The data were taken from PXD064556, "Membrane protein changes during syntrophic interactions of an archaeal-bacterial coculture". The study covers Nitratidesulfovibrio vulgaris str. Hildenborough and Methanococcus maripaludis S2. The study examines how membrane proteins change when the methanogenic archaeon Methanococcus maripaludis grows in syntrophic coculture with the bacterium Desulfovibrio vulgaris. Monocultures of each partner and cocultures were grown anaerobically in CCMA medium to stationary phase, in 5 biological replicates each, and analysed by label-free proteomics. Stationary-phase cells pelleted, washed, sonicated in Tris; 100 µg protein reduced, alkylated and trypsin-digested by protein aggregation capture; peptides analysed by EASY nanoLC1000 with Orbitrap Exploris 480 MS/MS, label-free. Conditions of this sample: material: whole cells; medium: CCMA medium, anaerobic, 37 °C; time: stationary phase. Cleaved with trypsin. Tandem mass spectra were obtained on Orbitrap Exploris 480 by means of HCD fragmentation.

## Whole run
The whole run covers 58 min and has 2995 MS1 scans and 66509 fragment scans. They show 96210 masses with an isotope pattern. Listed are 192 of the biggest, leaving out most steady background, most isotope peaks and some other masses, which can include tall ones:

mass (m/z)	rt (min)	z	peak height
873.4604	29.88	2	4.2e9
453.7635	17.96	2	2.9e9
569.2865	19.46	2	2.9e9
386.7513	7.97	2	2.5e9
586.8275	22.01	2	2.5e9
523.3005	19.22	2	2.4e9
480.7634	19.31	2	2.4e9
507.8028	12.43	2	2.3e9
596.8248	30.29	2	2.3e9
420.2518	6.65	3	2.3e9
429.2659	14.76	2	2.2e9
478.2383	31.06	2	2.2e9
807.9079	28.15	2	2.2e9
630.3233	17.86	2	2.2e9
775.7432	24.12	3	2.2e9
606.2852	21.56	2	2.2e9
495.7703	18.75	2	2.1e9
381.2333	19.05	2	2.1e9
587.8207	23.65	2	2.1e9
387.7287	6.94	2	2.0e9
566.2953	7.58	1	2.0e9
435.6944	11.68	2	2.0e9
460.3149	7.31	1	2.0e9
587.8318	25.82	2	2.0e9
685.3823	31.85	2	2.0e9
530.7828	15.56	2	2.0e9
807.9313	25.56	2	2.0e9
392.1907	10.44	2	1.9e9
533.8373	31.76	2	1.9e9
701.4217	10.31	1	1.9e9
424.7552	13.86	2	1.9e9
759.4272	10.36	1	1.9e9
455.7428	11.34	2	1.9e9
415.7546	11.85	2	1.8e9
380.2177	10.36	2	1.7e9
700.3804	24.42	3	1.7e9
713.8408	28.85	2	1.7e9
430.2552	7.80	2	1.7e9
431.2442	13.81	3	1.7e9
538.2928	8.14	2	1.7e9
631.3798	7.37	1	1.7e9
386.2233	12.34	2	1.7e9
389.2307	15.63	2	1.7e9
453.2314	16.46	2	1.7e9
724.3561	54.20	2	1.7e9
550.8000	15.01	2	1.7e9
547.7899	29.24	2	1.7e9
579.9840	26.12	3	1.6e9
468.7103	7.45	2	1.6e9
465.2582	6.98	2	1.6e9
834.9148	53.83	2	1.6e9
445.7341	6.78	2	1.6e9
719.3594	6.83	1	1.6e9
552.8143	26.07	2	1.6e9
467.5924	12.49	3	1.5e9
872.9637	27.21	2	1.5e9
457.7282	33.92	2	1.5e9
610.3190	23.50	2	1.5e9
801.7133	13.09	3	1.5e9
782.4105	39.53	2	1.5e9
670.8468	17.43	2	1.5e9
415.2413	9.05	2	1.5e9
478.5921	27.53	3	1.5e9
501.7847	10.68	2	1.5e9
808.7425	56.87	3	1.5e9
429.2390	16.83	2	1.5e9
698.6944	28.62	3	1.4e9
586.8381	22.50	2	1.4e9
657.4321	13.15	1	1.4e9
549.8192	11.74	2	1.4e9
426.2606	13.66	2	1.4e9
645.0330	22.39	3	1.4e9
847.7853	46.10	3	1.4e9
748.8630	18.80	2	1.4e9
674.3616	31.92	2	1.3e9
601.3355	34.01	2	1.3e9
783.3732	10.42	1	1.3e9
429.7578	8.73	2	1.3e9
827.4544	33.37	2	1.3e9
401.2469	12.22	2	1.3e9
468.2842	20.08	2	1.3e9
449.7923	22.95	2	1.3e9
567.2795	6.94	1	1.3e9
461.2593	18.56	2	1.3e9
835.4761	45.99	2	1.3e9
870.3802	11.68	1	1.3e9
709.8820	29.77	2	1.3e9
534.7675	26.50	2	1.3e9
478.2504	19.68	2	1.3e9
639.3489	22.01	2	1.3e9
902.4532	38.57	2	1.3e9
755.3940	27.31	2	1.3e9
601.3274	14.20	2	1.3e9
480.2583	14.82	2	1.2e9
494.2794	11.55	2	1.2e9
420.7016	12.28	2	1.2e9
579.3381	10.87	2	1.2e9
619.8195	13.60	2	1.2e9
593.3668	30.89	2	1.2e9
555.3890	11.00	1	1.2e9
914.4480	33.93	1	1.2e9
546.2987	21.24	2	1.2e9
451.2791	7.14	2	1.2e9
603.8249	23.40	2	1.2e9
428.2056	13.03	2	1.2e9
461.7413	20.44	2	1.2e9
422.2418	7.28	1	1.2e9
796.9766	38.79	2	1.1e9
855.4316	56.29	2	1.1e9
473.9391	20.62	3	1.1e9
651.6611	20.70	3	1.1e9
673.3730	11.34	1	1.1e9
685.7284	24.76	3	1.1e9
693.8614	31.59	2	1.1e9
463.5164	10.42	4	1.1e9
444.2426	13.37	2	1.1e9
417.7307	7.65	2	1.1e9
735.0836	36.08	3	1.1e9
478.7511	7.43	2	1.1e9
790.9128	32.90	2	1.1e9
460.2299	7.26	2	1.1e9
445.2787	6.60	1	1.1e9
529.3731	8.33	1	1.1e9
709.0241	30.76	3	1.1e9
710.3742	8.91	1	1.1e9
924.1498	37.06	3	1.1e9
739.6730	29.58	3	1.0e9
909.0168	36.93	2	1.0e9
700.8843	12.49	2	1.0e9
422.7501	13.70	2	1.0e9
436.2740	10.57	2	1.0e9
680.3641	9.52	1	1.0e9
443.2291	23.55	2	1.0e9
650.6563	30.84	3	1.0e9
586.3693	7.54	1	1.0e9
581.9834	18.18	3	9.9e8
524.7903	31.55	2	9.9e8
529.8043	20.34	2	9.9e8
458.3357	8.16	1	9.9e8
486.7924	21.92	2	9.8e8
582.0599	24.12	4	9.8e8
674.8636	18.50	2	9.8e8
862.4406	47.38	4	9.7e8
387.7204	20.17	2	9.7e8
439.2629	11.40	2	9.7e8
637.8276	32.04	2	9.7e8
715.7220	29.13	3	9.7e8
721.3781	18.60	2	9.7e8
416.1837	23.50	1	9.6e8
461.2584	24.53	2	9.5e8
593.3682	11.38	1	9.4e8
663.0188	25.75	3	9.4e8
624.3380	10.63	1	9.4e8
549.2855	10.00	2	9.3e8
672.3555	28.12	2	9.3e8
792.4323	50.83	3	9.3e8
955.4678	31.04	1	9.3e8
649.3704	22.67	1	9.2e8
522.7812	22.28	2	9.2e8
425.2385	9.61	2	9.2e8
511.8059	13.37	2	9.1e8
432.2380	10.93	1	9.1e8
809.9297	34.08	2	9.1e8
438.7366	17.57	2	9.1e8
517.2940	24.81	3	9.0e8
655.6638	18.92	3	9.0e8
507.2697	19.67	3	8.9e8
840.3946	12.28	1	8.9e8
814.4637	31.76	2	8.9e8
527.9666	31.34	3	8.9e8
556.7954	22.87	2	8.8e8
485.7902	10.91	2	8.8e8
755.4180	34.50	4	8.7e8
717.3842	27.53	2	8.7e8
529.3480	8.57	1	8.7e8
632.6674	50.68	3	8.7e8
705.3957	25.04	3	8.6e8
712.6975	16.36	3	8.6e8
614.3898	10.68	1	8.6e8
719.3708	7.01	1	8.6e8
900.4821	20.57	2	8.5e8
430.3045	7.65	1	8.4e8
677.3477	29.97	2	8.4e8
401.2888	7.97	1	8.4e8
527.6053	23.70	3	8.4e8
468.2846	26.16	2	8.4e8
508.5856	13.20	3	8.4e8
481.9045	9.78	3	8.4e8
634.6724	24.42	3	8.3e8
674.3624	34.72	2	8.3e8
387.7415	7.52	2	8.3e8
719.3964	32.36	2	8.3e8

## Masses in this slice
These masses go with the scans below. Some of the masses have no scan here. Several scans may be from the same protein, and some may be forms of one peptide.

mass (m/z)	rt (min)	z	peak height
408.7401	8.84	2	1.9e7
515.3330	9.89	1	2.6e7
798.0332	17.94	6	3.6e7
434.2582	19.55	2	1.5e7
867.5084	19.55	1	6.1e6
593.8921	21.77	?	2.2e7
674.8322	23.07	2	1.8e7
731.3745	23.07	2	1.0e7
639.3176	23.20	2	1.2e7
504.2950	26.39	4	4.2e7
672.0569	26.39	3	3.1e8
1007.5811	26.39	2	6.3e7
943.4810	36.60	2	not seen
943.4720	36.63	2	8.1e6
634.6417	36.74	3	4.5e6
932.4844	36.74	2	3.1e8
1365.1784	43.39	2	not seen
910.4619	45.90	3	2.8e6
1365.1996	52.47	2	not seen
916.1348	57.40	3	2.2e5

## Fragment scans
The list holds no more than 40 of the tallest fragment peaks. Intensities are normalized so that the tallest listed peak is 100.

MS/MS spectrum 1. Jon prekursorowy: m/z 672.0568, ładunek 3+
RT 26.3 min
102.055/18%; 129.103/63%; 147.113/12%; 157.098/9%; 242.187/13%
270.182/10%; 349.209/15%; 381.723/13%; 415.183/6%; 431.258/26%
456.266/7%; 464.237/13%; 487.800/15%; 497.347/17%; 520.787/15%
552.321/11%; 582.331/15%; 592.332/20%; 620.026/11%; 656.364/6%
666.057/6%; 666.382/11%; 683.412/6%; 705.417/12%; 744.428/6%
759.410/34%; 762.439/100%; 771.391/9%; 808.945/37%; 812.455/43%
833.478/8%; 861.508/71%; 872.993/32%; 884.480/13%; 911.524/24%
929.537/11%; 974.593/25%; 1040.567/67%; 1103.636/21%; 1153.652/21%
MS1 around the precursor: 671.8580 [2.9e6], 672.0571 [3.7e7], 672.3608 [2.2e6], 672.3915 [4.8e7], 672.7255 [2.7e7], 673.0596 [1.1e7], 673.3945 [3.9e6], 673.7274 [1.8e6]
Peak labels:
762.44,y7
861.51,y8
1040.57,b10
129.10,a2
812.46,b8
808.95,y15^2+
759.41,y14^2+
872.99,y16^2+
431.26,y8^2+
974.59,y9
911.52,b9
1103.64,y10
1153.65,b11
592.33,y5
102.06,immonium E
497.35,b5
487.80,y9^2+
582.33,y16^3+
520.79,b10^2+
349.21,y3
381.72,y7^2+
242.19,a3
464.24,y4
147.11,y1
705.42,y6
620.03,y17^3+
929.54,y17^2+
552.32,y10^2+
666.38,y12^2+
270.18,b3
157.10,b2
833.48,b16^2+
456.27,b9^2+
666.06,precursor-H2O^3+
744.43,y7-H2O
683.41,b7
415.18,internal-VGEE
Peptide call: GVIKVGEEVEIVGIKDTTK
Chance of being right: 99%

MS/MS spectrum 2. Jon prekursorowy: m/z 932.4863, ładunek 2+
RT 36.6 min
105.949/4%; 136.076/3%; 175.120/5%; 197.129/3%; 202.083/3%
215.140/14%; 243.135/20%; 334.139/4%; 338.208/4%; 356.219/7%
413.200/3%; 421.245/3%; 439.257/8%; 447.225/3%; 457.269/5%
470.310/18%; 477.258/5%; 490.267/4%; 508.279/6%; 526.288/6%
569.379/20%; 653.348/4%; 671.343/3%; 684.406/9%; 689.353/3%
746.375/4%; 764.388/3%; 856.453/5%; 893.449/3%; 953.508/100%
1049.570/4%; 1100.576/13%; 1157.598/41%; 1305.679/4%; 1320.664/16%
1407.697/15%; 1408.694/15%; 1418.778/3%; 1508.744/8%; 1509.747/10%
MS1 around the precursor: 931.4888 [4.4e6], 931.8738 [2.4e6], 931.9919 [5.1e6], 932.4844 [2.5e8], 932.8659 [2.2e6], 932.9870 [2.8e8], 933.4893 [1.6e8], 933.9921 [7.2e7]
Peak labels:
953.51,y9
1157.60,y11
569.38,y5
243.14,b2
470.31,y4
1320.66,y12
1408.69,y13 isotope
1407.70,y13
215.14,a2
1100.58,y10
1509.75,y14 isotope
684.41,y6
1508.74,y14
439.26,b4-H2O
356.22,b3
526.29,b5-H2O
477.26,y9^2+
856.45,y8
457.27,b4
175.12,y1
338.21,b3-H2O
746.38,b7-H2O
893.45,b8-H2O
689.35,b6-H2O
764.39,b7
197.13,internal-VP
136.08,immonium Y
Peptide call: ELLTSYGFPGDDVPVVR
Chance of being right: 99%

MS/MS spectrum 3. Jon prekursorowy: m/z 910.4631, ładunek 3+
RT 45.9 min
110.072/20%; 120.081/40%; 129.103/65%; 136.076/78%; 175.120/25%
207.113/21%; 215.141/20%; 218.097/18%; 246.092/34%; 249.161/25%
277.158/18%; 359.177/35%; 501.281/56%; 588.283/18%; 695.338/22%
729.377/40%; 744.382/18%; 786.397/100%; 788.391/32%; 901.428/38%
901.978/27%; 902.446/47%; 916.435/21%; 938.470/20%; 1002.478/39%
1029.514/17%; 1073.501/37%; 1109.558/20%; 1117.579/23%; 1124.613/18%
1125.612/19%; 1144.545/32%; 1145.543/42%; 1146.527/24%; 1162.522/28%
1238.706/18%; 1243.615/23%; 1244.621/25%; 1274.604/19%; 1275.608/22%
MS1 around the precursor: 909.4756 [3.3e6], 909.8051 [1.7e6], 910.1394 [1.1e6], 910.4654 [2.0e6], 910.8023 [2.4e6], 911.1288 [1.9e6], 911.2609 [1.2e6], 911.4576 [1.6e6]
Peak labels:
786.40,y7
501.28,y4
1145.54,y11 isotope
729.38,y6
1002.48,y9
901.43,y8
1073.50,y10
359.18,b3
246.09,b2
1144.55,y11
1244.62,y12 isotope
175.12,y1
1243.62,y12
1275.61,b13 isotope
215.14,internal-IT
1274.60,b13
218.10,a2
588.28,b6
Peptide call: NMITGAAQMDGAIIVVAATDGPMPQTR
Chance of being right: 99%

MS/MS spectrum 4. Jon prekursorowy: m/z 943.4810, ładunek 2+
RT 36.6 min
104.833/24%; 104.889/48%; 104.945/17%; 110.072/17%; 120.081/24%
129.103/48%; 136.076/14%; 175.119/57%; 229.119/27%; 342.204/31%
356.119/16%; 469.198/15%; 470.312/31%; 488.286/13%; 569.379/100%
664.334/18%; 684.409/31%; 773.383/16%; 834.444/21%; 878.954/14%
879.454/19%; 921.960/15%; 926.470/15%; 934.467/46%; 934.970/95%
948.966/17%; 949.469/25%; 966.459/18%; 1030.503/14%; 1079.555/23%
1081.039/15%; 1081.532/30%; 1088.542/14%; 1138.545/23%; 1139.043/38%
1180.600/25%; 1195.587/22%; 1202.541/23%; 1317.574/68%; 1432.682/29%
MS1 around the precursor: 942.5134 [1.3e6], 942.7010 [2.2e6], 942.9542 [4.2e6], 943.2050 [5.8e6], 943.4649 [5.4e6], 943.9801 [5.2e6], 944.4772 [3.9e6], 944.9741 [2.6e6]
Peak labels: nothing assigned
Peptide call: none found

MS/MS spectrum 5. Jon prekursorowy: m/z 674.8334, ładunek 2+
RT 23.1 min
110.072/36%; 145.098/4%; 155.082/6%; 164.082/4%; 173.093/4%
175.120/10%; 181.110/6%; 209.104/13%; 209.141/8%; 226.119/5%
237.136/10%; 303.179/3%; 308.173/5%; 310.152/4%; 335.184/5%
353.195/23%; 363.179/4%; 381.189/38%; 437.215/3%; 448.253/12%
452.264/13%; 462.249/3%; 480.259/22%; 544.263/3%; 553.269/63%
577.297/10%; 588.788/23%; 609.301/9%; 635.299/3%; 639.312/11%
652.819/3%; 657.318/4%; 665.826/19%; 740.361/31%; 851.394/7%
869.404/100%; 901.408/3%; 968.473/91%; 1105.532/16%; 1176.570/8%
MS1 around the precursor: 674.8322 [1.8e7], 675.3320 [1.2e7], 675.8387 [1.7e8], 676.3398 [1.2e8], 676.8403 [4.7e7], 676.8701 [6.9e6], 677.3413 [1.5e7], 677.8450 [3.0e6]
Peak labels:
869.40,y7
968.47,y8
553.27,y9^2+
381.19,b4
110.07,immonium H
740.36,y6
588.79,y10^2+
353.20,a4
480.26,b5
665.83,precursor-H2O^2+
1105.53,y9
209.10,internal-AH
452.26,a5
448.25,y4
639.31,y11^2+
175.12,y1
577.30,y5
237.14,internal-HV
609.30,b6
1176.57,y10
209.14,internal-HV-CO
851.39,y7-H2O
155.08,b2-H2O
181.11,internal-AH-CO
308.17,internal-AHV
226.12,b3-H2O
173.09,b2
363.18,b4-H2O
145.10,a2
310.15,internal-TAH
901.41,b8
462.25,b5-H2O
544.26,y9-H2O^2+
437.22,internal-AHVE
Peptide call: ATAHVEYETATR
Chance of being right: 99%

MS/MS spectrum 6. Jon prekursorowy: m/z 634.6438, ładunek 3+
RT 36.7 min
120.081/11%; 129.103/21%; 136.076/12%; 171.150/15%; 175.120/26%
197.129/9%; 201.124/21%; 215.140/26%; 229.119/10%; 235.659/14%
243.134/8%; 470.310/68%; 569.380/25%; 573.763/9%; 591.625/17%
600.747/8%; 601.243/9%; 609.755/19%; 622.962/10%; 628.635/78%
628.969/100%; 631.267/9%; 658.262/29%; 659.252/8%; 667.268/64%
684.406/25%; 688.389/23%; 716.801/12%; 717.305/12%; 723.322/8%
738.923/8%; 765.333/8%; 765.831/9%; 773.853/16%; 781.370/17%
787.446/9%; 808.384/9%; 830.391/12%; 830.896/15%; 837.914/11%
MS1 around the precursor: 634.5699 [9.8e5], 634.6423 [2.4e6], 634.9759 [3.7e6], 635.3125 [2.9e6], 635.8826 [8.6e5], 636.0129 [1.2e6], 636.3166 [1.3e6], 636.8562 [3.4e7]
Peak labels:
628.97,precursor-NH3^3+
628.64,precursor-H2O^3+
470.31,y4
175.12,y1
215.14,a2
569.38,y5
684.41,y6
591.63,y16^3+
773.85,y14^2+
830.90,y15^2+ isotope
235.66,y4^2+
830.39,y15^2+
136.08,immonium Y
120.08,immonium F
197.13,internal-VP
765.83,y14-NH3^2+ isotope
723.32,y13^2+
765.33,y14-NH3^2+
243.13,b2
Peptide call: ELLTSYGFPGDDVPVVR, carrying a potassium ion in place of a proton (+37.956 Da) at an undetermined site
Chance of being right: 40%

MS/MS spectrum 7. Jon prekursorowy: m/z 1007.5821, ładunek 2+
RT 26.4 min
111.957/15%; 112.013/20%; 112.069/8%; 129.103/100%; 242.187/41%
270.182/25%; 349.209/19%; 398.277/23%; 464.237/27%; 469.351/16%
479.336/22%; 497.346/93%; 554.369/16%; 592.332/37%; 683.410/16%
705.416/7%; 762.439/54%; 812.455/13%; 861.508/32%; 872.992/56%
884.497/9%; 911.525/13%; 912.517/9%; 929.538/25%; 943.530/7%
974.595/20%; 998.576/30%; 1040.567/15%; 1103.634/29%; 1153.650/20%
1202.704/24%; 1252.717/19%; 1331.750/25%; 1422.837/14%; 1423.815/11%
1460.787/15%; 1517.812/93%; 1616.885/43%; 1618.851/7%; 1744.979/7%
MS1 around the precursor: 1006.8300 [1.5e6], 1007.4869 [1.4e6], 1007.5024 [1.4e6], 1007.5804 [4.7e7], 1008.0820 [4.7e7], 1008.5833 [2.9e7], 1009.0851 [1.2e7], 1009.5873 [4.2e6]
Same neutral mass as scan 1, in a different charge state and at about the same time. Recurring here: scan 1's y5, y6, y7, y8, y9, y10, y16^2+ and y17^2+.
Peak labels:
129.10,a2
497.35,b5
1517.81,y14
872.99,y16^2+
762.44,y7
1616.89,y15
242.19,a3
592.33,y5
861.51,y8
998.58,precursor-H2O^2+
1103.63,y10
464.24,y4
1331.75,y12
270.18,b3
929.54,y17^2+
1202.70,y11
398.28,b4
479.34,b5-H2O
1153.65,b11
974.60,y9
349.21,y3
1252.72,b12
683.41,b7
554.37,b6
469.35,a5
1040.57,b10
1460.79,y13
1422.84,b14
812.46,b8
911.53,b9
705.42,y6
1744.98,y16
Peptide call: GVIKVGEEVEIVGIKDTTK
Chance of being right: 99%

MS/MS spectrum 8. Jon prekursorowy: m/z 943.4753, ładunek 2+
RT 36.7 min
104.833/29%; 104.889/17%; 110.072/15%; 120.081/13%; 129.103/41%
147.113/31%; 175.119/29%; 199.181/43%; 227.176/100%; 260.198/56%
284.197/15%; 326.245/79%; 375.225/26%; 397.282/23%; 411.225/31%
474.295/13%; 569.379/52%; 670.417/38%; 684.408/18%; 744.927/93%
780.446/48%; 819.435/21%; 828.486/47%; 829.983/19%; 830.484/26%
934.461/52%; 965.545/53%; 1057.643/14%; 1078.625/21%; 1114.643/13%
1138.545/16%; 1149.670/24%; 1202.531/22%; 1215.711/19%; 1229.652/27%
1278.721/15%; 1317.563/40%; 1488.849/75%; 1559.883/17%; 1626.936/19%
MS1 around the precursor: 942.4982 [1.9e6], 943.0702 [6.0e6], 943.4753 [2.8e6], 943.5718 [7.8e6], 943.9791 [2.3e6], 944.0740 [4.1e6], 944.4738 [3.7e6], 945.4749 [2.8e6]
Peak labels: nothing assigned
Peptide call: no peptide assigned

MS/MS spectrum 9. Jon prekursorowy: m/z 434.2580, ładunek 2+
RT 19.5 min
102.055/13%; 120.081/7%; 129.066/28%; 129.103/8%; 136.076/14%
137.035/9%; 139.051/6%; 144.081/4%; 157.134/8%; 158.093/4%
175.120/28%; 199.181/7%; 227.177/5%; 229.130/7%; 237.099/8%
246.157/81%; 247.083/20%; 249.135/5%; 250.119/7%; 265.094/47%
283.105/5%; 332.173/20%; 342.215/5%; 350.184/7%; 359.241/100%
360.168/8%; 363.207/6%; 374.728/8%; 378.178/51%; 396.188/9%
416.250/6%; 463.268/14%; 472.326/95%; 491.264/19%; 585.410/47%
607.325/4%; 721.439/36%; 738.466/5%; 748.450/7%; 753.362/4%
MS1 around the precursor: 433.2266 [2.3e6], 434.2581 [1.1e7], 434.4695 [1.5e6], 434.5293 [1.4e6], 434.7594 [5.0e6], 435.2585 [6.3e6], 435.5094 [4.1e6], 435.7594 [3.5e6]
Peak labels:
359.24,y3
472.33,y4
246.16,y2
378.18,b3-H2O
265.09,b2-H2O
585.41,y5
721.44,y6-NH3
175.12,y1
491.26,b4-H2O
102.06,a1
396.19,b3
199.18,internal-IL-CO
229.13,y2-NH3
227.18,internal-IL
342.22,y3-NH3
738.47,y6
283.11,b2
158.09,y1-NH3
Peptide call: EH(+15.99)ILLAR
Chance of being right: 90%

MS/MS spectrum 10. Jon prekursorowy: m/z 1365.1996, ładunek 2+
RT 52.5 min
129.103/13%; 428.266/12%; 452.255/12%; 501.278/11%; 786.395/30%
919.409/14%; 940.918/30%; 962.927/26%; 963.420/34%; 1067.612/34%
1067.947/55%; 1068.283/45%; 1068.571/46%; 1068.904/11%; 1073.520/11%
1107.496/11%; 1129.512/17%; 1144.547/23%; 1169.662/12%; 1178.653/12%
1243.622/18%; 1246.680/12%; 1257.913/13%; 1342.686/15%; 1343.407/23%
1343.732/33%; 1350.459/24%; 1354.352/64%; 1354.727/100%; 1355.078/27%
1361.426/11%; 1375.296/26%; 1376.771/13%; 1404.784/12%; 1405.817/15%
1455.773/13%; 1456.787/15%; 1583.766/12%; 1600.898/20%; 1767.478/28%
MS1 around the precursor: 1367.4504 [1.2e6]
The same neutral mass as scan 3, at another charge, but 7 min later. The peaks in common include scan 3's y4, y7, y10, y11 and y12.
Peak labels:
786.40,y7
1144.55,y11
1243.62,y12
1342.69,y13
1456.79,y14 isotope
1455.77,y14
501.28,y4
1073.52,y10
Peptide call: NMITGAAQMDGAIIVVAATDGPMPQTR
Chance of being right: 90%

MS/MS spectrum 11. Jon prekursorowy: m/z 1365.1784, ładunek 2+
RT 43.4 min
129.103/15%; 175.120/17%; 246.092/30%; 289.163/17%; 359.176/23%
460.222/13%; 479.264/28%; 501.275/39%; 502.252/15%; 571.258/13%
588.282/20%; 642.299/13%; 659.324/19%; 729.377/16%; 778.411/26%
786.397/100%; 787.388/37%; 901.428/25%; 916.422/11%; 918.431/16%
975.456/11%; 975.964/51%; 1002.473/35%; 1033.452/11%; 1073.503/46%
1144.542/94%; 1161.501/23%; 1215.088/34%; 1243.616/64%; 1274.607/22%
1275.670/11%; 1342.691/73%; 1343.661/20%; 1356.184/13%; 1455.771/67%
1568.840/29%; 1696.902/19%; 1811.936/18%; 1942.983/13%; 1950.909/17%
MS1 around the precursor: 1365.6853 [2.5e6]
The same neutral mass as scan 3, in a different charge state, but 2 min earlier. Shared peaks include scan 3's y4, y6, y7, y8, y9, y10, y11 and y12.
Peak labels:
786.40,y7
1144.54,y11
1342.69,y13
1455.77,y14
1243.62,y12
1073.50,y10
501.28,y4
787.39,b8
1002.47,y9
246.09,b2
1568.84,y15
901.43,y8
359.18,b3
1161.50,b12
1274.61,b13
588.28,b6
659.32,b7
1696.90,y17
1811.94,y18
175.12,y1
729.38,y6
918.43,b9
460.22,b4
642.30,b7-NH3
1356.18,precursor-H2O^2+
571.26,b6-NH3
1942.98,y19
1033.45,b10
Peptide call: NMITGAAQMDGAIIVVAATDGPMPQTR
Chance of being right: 99%

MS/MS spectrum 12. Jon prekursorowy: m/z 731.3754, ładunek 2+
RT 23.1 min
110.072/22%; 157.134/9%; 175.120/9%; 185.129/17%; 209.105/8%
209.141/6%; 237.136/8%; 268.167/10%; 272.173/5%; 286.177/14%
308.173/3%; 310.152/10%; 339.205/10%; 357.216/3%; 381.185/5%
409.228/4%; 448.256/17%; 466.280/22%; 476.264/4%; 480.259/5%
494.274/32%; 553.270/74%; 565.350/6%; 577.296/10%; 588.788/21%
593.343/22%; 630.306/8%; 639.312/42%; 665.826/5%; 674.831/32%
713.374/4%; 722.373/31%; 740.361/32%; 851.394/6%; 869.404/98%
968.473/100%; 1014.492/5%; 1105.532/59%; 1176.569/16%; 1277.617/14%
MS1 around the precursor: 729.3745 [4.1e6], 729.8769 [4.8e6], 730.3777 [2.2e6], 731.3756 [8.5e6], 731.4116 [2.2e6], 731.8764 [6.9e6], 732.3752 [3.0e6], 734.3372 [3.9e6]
Against scan 5, this peptide measures about 113.08 Da heavier. The two peak together, so the shorter may have broken off the longer in the ion source. The peaks in common include scan 5's y6, y7, y8, y9, y9^2+, y10, y10^2+ and y11^2+. Shifted by that mass: scan 5's b2 to 286.18 (b3 here), b4 to 494.27 (b5 here), b5 to 593.34 (b6 here), b8 to 1014.49 (b9 here).
Peak labels:
968.47,y8
869.40,y7
553.27,y9^2+
1105.53,y9
639.31,y11^2+
674.83,y12^2+
494.27,b5
740.36,y6
466.28,a5
593.34,b6
110.07,immonium H
588.79,y10^2+
448.26,y4
185.13,b2
1176.57,y10
286.18,b3
1277.62,y11
268.17,b3-H2O
310.15,internal-TAH
577.30,y5
339.21,b4-H2O
157.13,a2
175.12,y1
209.11,internal-AH
630.31,y11-H2O^2+
237.14,internal-HV
565.35,a6
209.14,internal-HV-CO
851.39,y7-H2O
665.83,y12-H2O^2+
1014.49,b9
476.26,b5-H2O
357.22,b4
308.17,internal-AHV
Peptide call: IATAHVEYETATR
Chance of being right: 99%

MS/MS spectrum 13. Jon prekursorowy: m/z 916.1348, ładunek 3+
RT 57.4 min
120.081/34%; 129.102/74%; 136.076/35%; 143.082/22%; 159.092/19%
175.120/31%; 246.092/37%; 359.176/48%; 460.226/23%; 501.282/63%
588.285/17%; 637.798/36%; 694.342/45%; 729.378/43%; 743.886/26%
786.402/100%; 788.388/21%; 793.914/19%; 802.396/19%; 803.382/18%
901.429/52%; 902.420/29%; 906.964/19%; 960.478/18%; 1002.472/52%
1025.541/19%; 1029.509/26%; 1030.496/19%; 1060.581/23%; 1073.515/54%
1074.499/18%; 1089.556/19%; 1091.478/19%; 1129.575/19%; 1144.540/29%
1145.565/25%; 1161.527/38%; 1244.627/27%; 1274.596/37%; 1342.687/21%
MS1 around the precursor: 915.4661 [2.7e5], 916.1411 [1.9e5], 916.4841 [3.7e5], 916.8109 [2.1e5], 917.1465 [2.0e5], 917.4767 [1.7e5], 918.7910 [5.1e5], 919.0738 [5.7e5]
Peak labels:
786.40,y7
501.28,y4
1073.52,y10
901.43,y8
1002.47,y9
359.18,b3
729.38,y6
246.09,b2
175.12,y1
1144.54,y11
460.23,b4
143.08,internal-AA
1342.69,y13
588.29,b6
Peptide call: NMITGAAQM(+15.99)DGAIIVVAATDGPMPQTR selected as M+1
Chance of being right: 90%

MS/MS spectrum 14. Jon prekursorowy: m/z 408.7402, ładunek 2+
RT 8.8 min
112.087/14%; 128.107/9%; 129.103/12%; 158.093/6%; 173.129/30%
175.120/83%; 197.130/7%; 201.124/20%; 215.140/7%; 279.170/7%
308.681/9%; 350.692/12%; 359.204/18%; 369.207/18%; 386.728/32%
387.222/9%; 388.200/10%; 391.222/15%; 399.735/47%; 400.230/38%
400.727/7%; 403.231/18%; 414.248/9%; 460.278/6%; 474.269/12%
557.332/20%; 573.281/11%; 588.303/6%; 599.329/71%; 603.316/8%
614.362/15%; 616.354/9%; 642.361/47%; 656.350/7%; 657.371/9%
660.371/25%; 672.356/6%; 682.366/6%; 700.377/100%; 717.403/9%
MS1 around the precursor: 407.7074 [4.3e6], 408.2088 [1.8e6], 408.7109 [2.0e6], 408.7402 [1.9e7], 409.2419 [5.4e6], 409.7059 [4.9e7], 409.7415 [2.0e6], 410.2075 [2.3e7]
Peak labels:
700.38,y6-NH3
175.12,y1
599.33,y5-NH3
642.36,b6
399.74,precursor-H2O^2+
400.23,precursor-NH3^2+
173.13,a2
201.12,b2
359.20,y6^2+
403.23,y3
614.36,a6
112.09,immonium R-NH3
350.69,y6-NH3^2+
308.68,y5^2+
414.25,b4
616.35,y5
717.40,y6
158.09,y1-NH3
Peptide call: VTGRVER
Chance of being right: 85%

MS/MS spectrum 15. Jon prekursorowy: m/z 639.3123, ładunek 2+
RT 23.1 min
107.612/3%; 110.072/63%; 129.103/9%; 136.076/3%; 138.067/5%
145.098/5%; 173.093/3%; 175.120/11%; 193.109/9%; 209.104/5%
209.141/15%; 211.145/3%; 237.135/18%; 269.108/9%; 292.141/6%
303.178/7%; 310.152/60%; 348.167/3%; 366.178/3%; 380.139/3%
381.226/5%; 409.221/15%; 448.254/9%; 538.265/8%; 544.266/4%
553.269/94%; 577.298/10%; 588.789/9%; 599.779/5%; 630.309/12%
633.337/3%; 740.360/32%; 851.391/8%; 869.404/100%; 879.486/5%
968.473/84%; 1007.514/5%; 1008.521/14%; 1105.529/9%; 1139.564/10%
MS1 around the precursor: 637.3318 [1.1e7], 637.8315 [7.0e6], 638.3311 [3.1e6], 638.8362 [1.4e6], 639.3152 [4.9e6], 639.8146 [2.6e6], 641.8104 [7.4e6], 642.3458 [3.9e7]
Relative to scan 5, this peptide measures about 71.04 Da lighter. Shared peaks include that scan's y4, y5, y6, y7, y8, y9, y9^2+ and y10^2+. Moved by the same mass: that scan's b4 to 310.15 (b3 here), b5 to 409.22 (b4 here), b6 to 538.27 (b5 here).
Peak labels:
869.40,y7
553.27,y9^2+
968.47,y8
110.07,immonium H
310.15,b3
740.36,y6
237.14,internal-HV
209.14,internal-HV-CO
409.22,b4
630.31,precursor-H2O^2+
175.12,y1
577.30,y5
1105.53,y9
448.25,y4
588.79,y10^2+
538.27,b5
851.39,y7-H2O
292.14,b3-H2O
145.10,a2
381.23,a4
209.10,internal-AH
544.27,y9-H2O^2+
173.09,b2
348.17,internal-HVE-H2O
136.08,immonium Y
366.18,internal-HVE
Peptide call: TAHVEYETATR
Chance of being right: 99%

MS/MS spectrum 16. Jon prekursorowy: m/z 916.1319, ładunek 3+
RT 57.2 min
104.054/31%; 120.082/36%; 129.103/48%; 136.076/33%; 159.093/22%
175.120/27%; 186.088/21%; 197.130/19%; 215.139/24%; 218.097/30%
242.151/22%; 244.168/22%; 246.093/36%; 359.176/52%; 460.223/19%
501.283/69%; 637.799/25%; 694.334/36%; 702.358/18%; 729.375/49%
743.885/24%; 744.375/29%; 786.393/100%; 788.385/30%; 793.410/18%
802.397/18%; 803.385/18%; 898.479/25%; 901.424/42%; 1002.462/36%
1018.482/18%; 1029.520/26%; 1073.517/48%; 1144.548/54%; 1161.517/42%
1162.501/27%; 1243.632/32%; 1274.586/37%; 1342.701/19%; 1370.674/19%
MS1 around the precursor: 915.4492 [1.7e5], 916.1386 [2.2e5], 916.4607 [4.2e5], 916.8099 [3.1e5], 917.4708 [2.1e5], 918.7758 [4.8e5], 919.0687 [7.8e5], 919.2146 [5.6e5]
Peak labels:
786.39,y7
501.28,y4
1144.55,y11
359.18,b3
729.38,y6
1073.52,y10
901.42,y8
246.09,b2
1002.46,y9
1243.63,y12
104.05,immonium M
218.10,a2
175.12,y1
215.14,internal-IT
242.15,internal-GAI
197.13,internal-IT-H2O
460.22,b4
1342.70,y13
Peptide call: NMITGAAQM(+15.99)DGAIIVVAATDGPMPQTR selected as M+1
Chance of being right: 95%

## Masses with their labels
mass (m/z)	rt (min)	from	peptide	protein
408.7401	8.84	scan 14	VTGRVER	tuf
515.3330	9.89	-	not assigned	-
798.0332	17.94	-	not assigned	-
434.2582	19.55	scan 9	EH(+15.99)ILLAR	tuf
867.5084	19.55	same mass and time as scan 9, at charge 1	EH(+15.99)ILLAR	tuf
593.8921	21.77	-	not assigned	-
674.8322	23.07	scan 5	ATAHVEYETATR	tuf
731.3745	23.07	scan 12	IATAHVEYETATR	tuf
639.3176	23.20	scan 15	TAHVEYETATR	tuf
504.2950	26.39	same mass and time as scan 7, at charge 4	GVIKVGEEVEIVGIKDTTK	tuf
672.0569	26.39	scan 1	GVIKVGEEVEIVGIKDTTK	tuf
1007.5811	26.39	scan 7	GVIKVGEEVEIVGIKDTTK	tuf
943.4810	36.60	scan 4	not assigned	-
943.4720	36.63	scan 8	not assigned	-
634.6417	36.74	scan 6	ELLTSYGFPGDDVPVVR + a potassium ion in place of a proton (+37.956 Da) (site open) (only a guess)	tuf, if the peptide is right
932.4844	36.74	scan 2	ELLTSYGFPGDDVPVVR	tuf
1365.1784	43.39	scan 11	NMITGAAQMDGAIIVVAATDGPMPQTR	tuf
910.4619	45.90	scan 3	NMITGAAQMDGAIIVVAATDGPMPQTR	tuf
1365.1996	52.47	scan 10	NMITGAAQMDGAIIVVAATDGPMPQTR	tuf
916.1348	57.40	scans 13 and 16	NMITGAAQM(+15.99)DGAIIVVAATDGPMPQTR selected as M+1	tuf

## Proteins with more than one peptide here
- Scans 1, 2, 3, 5, 7, 9, 10, 11, 12, 13, 14, 15 and 16: 8 peptides of Elongation factor Tu (tuf, Q727D5, Nitratidesulfovibrio vulgaris). These scans cover residues 63-75, 91-124, 156-172 and 231-256 of its 397 residues. Scan 6 may belong here too.